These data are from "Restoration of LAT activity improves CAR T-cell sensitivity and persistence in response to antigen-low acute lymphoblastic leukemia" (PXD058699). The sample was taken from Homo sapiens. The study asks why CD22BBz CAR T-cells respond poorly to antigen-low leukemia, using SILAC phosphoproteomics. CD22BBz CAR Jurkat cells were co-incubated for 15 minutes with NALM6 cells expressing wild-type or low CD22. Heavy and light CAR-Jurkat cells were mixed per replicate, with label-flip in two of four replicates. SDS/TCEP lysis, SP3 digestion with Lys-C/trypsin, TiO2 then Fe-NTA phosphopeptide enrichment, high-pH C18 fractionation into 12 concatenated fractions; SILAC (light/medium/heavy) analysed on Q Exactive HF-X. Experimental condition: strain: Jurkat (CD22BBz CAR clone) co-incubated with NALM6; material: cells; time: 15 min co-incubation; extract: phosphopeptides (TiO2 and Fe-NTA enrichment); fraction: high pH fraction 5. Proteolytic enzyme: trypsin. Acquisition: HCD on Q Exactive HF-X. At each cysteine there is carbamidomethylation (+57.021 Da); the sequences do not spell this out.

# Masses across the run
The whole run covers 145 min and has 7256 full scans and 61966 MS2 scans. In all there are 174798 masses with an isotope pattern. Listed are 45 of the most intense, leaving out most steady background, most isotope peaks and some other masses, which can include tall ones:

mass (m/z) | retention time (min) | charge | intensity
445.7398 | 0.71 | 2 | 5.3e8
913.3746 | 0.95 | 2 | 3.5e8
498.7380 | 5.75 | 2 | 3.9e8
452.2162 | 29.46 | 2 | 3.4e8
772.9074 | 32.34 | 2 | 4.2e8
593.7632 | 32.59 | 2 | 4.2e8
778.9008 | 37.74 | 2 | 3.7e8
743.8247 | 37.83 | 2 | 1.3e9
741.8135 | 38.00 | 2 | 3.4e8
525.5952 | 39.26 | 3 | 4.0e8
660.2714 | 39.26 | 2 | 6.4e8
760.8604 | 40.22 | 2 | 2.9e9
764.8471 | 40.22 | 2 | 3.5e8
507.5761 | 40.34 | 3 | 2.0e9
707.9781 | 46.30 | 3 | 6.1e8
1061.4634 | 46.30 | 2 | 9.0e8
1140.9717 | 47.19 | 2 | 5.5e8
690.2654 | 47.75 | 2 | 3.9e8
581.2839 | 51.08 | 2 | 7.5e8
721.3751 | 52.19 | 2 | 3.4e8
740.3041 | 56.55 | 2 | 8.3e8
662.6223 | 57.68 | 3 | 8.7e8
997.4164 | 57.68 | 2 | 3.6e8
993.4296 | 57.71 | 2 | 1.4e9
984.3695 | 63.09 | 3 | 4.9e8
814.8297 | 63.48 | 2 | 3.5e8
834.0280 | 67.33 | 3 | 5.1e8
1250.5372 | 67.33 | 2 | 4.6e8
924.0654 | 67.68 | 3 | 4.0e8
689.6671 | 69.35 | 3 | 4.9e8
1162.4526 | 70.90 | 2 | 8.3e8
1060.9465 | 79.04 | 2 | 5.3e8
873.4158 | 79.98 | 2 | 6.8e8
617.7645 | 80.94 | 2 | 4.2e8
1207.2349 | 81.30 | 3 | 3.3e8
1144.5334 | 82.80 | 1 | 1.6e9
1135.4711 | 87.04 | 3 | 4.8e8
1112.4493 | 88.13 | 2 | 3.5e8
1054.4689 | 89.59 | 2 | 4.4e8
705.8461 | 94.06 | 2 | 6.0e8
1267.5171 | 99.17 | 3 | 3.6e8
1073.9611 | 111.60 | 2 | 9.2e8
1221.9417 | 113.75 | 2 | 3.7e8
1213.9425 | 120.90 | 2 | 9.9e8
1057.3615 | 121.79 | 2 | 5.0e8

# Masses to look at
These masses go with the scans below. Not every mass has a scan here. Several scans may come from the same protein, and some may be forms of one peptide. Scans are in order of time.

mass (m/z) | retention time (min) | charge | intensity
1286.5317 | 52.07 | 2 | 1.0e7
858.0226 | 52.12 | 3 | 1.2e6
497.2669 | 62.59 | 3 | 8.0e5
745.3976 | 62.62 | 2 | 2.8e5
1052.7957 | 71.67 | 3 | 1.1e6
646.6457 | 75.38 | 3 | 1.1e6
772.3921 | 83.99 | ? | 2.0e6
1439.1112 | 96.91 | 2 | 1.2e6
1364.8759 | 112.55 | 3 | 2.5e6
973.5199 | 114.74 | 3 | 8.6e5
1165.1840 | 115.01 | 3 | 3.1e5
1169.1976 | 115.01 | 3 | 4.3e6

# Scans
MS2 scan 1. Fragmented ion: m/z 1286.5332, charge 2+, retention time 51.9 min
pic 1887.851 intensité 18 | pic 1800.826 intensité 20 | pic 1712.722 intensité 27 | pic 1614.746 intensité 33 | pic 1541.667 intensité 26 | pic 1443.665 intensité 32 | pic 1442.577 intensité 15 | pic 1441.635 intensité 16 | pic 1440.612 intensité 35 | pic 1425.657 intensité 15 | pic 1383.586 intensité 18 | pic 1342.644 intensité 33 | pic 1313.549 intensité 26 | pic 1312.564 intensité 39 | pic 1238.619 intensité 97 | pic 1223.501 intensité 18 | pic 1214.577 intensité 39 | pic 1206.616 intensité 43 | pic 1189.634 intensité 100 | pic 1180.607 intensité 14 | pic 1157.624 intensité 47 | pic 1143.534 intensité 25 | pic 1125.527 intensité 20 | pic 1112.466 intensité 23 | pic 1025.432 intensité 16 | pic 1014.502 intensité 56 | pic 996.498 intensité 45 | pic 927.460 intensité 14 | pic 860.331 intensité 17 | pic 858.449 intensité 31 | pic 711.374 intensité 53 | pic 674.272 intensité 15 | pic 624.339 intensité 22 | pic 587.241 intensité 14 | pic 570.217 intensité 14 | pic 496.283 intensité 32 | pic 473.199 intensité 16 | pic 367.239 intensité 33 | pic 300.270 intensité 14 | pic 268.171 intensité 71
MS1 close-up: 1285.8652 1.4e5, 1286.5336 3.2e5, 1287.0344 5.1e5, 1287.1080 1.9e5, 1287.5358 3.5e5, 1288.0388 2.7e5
Likeliest peptide: AADSQNSGEGNTGAAESS(ph)FSQEVSR(+6)
Posterior probability: 98%
Source protein: Nucleoprotein TPR (TPR, P12270)
Fragment matches: y2 at 268.171; y3 at 367.239; b5 at 473.199; y4 at 496.283; b6-NH3 at 570.217; b6 at 587.241; y5 at 624.339; b7 at 674.272; y6 at 711.374; y7 at 858.449; b9 at 860.331; y8-H3PO4 at 927.460; y9-H3PO4 at 1014.502; y8 at 1025.432; y9 at 1112.466; y10-H3PO4 at 1143.534; y11-H3PO4 at 1214.577; y10-H2O at 1223.501; y11 at 1312.564; b15-H2O at 1313.549; y13-H3PO4 at 1342.644; y12 at 1383.586; y13 at 1440.612; b16-H2O at 1442.577; y14-H3PO4 at 1443.665; y14 at 1541.667; y16-H3PO4 at 1614.746; y16 at 1712.722; y18-H3PO4 at 1800.826; y19-H3PO4 at 1887.851

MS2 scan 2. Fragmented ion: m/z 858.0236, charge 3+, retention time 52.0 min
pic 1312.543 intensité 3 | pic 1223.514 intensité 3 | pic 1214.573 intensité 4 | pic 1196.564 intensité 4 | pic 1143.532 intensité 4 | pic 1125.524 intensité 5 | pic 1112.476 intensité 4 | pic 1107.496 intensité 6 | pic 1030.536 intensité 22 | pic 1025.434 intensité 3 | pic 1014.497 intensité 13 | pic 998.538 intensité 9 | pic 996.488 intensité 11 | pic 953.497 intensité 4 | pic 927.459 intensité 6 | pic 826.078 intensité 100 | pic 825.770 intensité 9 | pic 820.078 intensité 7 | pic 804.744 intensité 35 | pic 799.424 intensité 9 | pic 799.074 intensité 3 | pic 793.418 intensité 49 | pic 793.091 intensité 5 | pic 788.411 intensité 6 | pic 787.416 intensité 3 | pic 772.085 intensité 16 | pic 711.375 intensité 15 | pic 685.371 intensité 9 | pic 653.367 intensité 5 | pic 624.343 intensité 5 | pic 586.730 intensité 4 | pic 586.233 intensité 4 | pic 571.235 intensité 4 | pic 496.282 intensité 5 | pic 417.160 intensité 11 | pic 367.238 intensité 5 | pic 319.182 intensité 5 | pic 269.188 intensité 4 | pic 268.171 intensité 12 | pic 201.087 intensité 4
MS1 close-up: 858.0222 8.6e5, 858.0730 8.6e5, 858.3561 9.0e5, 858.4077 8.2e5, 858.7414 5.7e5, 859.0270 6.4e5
The same neutral mass as scan 1, in a different charge state and at about the same time. Recurring here: scan 1's y2, y3, y4, y5, y6, y8, y9 and y11.
Likeliest peptide: AADSQNSGEGNTGAAESS(ph)FSQEVSR(+6)
Posterior probability: 85%
Source protein: Nucleoprotein TPR (TPR, P12270)
Fragment matches: y2 at 268.171; y3 at 367.238; y4 at 496.282; y5 at 624.343; y6 at 711.375; y8-H3PO4 at 927.459; y9-H3PO4 at 1014.497; y8 at 1025.434; y9 at 1112.476; y10-H3PO4 at 1143.532; y11-H3PO4 at 1214.573; y10-H2O at 1223.514; y11 at 1312.543

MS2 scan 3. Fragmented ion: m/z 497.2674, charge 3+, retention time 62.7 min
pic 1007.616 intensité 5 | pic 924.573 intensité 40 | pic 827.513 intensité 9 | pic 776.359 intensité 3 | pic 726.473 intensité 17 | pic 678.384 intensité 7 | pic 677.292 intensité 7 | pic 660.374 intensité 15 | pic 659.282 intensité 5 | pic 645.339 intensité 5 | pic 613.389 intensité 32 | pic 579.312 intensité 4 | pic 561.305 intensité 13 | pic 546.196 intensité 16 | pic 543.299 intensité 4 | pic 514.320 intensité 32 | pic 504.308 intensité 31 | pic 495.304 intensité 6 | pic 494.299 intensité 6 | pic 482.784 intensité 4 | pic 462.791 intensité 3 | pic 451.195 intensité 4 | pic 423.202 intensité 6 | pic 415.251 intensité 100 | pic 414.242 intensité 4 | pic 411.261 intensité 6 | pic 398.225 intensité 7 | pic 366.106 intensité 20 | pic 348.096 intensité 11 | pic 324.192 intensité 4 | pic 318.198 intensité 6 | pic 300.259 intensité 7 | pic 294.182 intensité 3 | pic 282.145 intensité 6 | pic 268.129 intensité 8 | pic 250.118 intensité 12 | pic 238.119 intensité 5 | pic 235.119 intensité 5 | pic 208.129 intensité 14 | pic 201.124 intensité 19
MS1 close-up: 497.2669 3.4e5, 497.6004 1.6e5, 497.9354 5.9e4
Likeliest peptide: TVPST(ph)PTLVVPHR(+6)
Posterior probability: 98%
Source protein: Nucleoprotein TPR (TPR, P12270)
Fragment matches: b2 at 201.124; y3²⁺ at 208.129; int PH at 235.119; y2 at 318.198; int PST(ph)-H2O at 348.096; int PST(ph) at 366.106; y3-NH3 at 398.225; int PTLV at 411.261; y3 at 415.251; y8²⁺ at 462.791; y9-H3PO4²⁺ at 504.308; y4 at 514.320; y5 at 613.389; y11²⁺ at 645.339; int PST(ph)PTL at 677.292; y6 at 726.473; y7 at 827.513; y8 at 924.573; y9-H3PO4 at 1007.616

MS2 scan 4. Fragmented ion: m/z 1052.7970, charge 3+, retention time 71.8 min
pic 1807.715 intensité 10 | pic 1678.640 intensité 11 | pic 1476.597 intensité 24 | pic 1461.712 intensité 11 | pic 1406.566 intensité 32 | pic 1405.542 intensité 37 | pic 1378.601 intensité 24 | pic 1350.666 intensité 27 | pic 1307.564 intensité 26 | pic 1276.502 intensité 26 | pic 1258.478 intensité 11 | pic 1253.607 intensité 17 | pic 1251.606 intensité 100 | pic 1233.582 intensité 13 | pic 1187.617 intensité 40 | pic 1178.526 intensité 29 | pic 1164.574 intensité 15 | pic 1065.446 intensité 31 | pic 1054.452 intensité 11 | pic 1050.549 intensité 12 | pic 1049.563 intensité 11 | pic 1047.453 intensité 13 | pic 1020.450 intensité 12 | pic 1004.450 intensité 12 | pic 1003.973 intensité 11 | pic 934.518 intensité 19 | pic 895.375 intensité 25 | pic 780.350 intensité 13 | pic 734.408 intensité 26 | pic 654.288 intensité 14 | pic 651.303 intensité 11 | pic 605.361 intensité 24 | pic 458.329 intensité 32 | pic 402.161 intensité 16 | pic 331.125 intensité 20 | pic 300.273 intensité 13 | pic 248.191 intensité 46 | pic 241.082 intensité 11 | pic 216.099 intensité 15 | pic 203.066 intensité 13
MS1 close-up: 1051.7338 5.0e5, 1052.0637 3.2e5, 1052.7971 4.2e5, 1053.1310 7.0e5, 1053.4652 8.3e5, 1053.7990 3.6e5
Likeliest peptide: TR(+6)EEEEDS(ph)TIEASDQVSDDTVEM(ox)PLPK(+4)
Posterior probability: 90%
Other candidates: TR(+6)EEEEDST(ph)IEASDQVSDDTVEM(ox)PLPK(+4) - 10%
The site of the modification is ambiguous.
Source protein: Nucleoprotein TPR (TPR, P12270)
Fragment matches, taking the likeliest candidate: int SD at 203.066; y2 at 248.191; int SDQ at 331.125; int ASDQ at 402.161; y4 at 458.329; y5 at 605.361; b5 at 651.303; b11-H3PO4²⁺ at 654.288; y6 at 734.408; b6 at 780.350; b7 at 895.375; y8 at 934.518; y9 at 1049.563; b9-H3PO4 at 1065.446; y10 at 1164.574; b10-H3PO4 at 1178.526; y11-H2O at 1233.582; y11 at 1251.606; b10-H2O at 1258.478; b10 at 1276.502; b11-H3PO4 at 1307.564; y12 at 1350.666; b12-H3PO4 at 1378.601; b11 at 1405.542; y13-NH3 at 1461.712; b12 at 1476.597; b14 at 1678.640

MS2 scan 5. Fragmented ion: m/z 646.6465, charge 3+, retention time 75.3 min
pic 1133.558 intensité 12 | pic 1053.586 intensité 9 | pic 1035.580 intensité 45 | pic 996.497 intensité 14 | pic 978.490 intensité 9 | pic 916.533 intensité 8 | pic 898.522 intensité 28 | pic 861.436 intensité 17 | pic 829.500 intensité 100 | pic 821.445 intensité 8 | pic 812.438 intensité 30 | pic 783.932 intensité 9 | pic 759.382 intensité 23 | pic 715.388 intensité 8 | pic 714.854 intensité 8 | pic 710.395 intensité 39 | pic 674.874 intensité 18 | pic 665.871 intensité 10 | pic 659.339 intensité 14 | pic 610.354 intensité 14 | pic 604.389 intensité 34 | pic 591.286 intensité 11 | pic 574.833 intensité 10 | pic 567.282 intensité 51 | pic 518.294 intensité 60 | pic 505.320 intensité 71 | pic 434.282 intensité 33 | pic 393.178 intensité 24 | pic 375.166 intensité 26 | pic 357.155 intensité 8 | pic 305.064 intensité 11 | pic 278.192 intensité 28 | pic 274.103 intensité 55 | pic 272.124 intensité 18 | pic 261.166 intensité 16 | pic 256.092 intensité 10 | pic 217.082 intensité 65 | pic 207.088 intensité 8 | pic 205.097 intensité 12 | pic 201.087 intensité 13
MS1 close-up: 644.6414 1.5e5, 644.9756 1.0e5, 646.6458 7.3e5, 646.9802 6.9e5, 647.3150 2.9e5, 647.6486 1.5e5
Likeliest peptide: TDGFAEAIHS(ph)PQVAGVPR(+6)
Posterior probability: 99%
Source protein: Nucleoprotein TPR (TPR, P12270)
Fragment matches: int AE at 201.087; int GF at 205.097; b2 at 217.082; b3-H2O at 256.092; y2-NH3 at 261.166; int AEA at 272.124; b3 at 274.103; y2 at 278.192; int HS(ph) at 305.064; y4 at 434.282; y5 at 505.320; y10-H3PO4²⁺ at 518.294; y10²⁺ at 567.282; y11-H3PO4²⁺ at 574.833; y6 at 604.389; y12-H3PO4²⁺ at 610.354; y12²⁺ at 659.339; y13-H3PO4²⁺ at 674.874; y14-H3PO4²⁺ at 710.395; y13-H2O²⁺ at 714.854; y14²⁺ at 759.382; y15-H3PO4²⁺ at 783.932; y16-H3PO4²⁺ at 812.438; y8 at 829.500; y16²⁺ at 861.436; y9-H3PO4 at 898.522; y9-H2O at 978.490; y9 at 996.497; y10-H3PO4 at 1035.580; y10 at 1133.558

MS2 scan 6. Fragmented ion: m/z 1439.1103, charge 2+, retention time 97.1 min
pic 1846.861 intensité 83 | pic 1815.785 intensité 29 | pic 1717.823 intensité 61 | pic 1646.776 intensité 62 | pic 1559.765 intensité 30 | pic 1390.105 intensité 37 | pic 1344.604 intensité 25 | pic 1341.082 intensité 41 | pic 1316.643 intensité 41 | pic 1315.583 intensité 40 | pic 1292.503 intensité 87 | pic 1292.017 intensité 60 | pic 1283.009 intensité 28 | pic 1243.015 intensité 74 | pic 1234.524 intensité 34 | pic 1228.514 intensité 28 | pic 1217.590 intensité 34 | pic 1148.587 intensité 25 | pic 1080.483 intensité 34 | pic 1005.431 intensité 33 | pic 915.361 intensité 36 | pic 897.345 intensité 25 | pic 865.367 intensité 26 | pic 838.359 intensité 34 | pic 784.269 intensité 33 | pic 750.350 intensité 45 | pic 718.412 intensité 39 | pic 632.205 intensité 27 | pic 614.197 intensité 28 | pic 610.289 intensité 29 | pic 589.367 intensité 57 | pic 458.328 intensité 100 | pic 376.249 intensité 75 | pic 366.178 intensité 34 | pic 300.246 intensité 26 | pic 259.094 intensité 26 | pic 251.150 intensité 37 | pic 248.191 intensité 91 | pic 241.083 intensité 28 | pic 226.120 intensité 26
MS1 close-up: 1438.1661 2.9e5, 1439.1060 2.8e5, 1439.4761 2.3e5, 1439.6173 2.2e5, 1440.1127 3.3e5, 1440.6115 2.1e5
Likeliest peptide: EEEEDSTIEASDQVS(ph)DDTVEMPLPK(+4)
Posterior probability: 80%
Other candidates: EEEEDSTIEASDQVSDDT(ph)VEMPLPK(+4) - 15%
The site of the modification is ambiguous.
Source protein: Nucleoprotein TPR (TPR, P12270)
Fragment matches, taking the likeliest candidate: b2-H2O at 241.083; y2 at 248.191; b2 at 259.094; y4 at 458.328; y5 at 589.367; b5-H2O at 614.197; b5 at 632.205; y6 at 718.412; b8-H2O at 915.361; y10 at 1148.587; y11-H3PO4 at 1217.590; y11 at 1315.583; precursor-H3PO4²⁺ at 1390.105; y14-H3PO4 at 1559.765; y15-H3PO4 at 1646.776; y16-H3PO4 at 1717.823; y16 at 1815.785; y17-H3PO4 at 1846.861

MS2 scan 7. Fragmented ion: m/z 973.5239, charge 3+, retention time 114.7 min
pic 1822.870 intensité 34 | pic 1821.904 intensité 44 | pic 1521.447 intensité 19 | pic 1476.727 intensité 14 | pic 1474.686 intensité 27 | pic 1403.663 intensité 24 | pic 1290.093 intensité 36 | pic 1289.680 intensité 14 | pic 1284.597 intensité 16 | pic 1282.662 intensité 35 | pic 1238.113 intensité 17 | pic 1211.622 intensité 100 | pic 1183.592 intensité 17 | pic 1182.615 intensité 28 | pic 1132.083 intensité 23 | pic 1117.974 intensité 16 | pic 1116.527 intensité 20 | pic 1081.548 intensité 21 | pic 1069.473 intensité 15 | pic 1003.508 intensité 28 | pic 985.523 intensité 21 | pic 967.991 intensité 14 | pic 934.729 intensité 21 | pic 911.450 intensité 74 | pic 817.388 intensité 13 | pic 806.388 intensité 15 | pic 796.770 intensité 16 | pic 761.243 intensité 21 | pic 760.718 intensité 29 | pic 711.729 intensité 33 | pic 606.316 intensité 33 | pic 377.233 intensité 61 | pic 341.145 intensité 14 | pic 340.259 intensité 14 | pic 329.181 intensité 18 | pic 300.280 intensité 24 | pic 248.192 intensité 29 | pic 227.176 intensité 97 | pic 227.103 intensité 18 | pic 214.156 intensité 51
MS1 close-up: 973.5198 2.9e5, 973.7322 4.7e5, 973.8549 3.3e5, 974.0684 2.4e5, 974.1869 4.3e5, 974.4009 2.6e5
Likeliest peptide: ILLSQTTGVAIPLHASSLDDVSLAST(ph)PK(+4)
Posterior probability: 40%
Other candidates: ILLSQTTGVAIPLHASSLDDVSLAS(ph)TPK(+4) - 25%; ILLSQTTGVAIPLHASSLDDVS(ph)LASTPK(+4) - 20%
The site of the modification is ambiguous.
Source protein: Nucleoprotein TPR (TPR, P12270)
Fragment matches, taking the likeliest candidate: b2 at 227.176; y2 at 248.192; int LSQ at 329.181; b3 at 340.259; y15²⁺ at 806.388; y17²⁺ at 911.450; y18²⁺ at 967.991; y19²⁺ at 1003.508; y21²⁺ at 1081.548; y10 at 1116.527; y22²⁺ at 1132.083; y23²⁺ at 1182.615; y24-NH3²⁺ at 1238.113; y13 at 1403.663; y14 at 1474.686; y17 at 1821.904

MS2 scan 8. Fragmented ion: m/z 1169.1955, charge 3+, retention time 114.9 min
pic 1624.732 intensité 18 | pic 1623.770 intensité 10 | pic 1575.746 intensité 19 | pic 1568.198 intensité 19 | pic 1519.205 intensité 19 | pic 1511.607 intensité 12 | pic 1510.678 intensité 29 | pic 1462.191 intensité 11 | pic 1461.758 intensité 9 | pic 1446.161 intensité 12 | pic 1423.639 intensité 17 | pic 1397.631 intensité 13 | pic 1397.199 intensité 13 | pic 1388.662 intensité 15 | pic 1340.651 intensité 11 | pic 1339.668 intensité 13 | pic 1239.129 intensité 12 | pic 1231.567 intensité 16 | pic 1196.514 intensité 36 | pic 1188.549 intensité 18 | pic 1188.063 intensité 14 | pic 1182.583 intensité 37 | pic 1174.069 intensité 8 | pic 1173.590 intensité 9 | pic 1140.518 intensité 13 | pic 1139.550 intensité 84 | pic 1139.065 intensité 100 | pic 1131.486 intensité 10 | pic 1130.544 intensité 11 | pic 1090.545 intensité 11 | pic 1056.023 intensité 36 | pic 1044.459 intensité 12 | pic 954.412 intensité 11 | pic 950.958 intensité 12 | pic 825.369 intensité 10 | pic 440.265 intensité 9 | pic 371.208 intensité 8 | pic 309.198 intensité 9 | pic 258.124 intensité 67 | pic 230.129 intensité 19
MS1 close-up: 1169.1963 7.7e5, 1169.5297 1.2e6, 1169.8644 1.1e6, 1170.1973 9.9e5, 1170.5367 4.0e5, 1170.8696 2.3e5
Likeliest peptide: AWLDEDSNLSPS(ph)PLR(+6)DLSGGLGGQEEEEEQR(+6)
Posterior probability: 99%
Source protein: INO80 complex subunit B (INO80B, Q9C086)
Fragment matches: a2 at 230.129; b2 at 258.124; y2 at 309.198; b3 at 371.208; y6 at 825.369; y17²⁺ at 950.958; y7 at 954.412; b9 at 1044.459; y19²⁺ at 1056.023; y20-H3PO4²⁺ at 1090.545; y21-H3PO4²⁺ at 1139.065; y22-H3PO4²⁺ at 1182.583; y10 at 1196.514; y22²⁺ at 1231.567; y23-H3PO4²⁺ at 1239.129; y25-H3PO4²⁺ at 1339.668; y13 at 1423.639; y26²⁺ at 1446.161; y14 at 1510.678; y28-H3PO4²⁺ at 1519.205; y28²⁺ at 1568.198; y29-H3PO4²⁺ at 1575.746; y15 at 1623.770; y29²⁺ at 1624.732

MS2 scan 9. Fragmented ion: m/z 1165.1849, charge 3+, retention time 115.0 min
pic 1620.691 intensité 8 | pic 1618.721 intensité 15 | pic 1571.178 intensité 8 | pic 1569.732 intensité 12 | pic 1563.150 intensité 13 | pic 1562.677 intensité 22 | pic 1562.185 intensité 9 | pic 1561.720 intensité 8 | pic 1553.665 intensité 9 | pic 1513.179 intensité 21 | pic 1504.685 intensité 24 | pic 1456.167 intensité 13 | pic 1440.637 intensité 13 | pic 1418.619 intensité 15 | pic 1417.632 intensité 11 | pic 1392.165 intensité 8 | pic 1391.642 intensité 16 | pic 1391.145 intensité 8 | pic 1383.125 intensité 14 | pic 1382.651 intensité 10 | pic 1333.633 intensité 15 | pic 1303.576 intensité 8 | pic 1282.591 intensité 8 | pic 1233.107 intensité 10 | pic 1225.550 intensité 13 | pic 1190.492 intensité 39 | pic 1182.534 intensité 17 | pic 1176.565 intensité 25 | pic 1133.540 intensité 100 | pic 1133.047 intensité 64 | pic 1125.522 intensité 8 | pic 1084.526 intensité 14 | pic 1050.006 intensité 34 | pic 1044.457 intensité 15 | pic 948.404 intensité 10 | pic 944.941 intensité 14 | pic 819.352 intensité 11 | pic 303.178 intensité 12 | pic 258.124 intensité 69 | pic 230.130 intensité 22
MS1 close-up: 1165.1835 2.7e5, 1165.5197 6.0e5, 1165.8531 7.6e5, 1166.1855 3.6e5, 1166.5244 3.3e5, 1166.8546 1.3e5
Compared with scan 8, this peptide measures about 12.03 Da lighter. The peaks in common include that scan's b2 and b9. Shifted by that mass, divided by the ion's charge: that scan's y17²⁺ to 944.941, y19²⁺ to 1050.006, y22²⁺ to 1225.550, y28²⁺ to 1562.185, y29²⁺ to 1618.721.
Likeliest peptide: AWLDEDSNLSPS(ph)PLRDLSGGLGGQEEEEEQR
Posterior probability: 98%
Source protein: INO80 complex subunit B (INO80B, Q9C086)
Fragment matches: a2 at 230.130; b2 at 258.124; y2 at 303.178; y6 at 819.352; y17²⁺ at 944.941; y7 at 948.404; b9 at 1044.457; y19²⁺ at 1050.006; y20-H3PO4²⁺ at 1084.526; y21-H3PO4²⁺ at 1133.047; y21-H3PO4²⁺+i at 1133.540; y22-H3PO4²⁺ at 1176.565; y10 at 1190.492; y22²⁺ at 1225.550; y23-H3PO4²⁺ at 1233.107; y11 at 1303.576; y25-H3PO4²⁺ at 1333.633; y25²⁺ at 1382.651; y26-H3PO4²⁺ at 1391.145; y26-H3PO4²⁺+i at 1391.642; y13 at 1417.632; y27²⁺ at 1504.685; y28-H3PO4²⁺ at 1513.179; y28-NH3²⁺ at 1553.665; y28²⁺ at 1562.185; y28²⁺+i at 1562.677; y29-H3PO4²⁺ at 1569.732; y29²⁺ at 1618.721

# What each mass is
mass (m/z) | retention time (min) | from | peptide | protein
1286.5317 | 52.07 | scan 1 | AADSQNSGEGNTGAAESS(ph)FSQEVSR(+6) | TPR
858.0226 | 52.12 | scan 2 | AADSQNSGEGNTGAAESS(ph)FSQEVSR(+6) | TPR
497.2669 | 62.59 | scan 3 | TVPST(ph)PTLVVPHR(+6) | TPR
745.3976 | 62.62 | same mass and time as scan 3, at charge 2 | TVPST(ph)PTLVVPHR(+6) | TPR
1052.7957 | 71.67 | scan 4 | TR(+6)EEEEDS(ph)TIEASDQVSDDTVEM(ox)PLPK(+4) (site uncertain) | TPR
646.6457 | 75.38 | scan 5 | TDGFAEAIHS(ph)PQVAGVPR(+6) | TPR
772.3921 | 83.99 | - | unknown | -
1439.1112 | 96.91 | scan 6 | EEEEDSTIEASDQVS(ph)DDTVEMPLPK(+4) (site uncertain) | TPR
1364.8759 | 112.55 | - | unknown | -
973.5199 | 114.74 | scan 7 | ILLSQTTGVAIPLHASSLDDVSLAST(ph)PK(+4) (site uncertain) | TPR
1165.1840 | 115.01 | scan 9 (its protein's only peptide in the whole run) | AWLDEDSNLSPS(ph)PLRDLSGGLGGQEEEEEQR | INO80B (rests on one peptide)
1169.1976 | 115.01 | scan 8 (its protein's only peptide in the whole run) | AWLDEDSNLSPS(ph)PLR(+6)DLSGGLGGQEEEEEQR(+6) | INO80B (rests on one peptide)

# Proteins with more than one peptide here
- Scans 1, 2, 3, 4, 5, 6 and 7: 6 peptides of Nucleoprotein TPR (TPR, P12270). These scans cover residues 616-643, 1831-1857, 2031-2055 and 2133-2163 of its 2363 residues.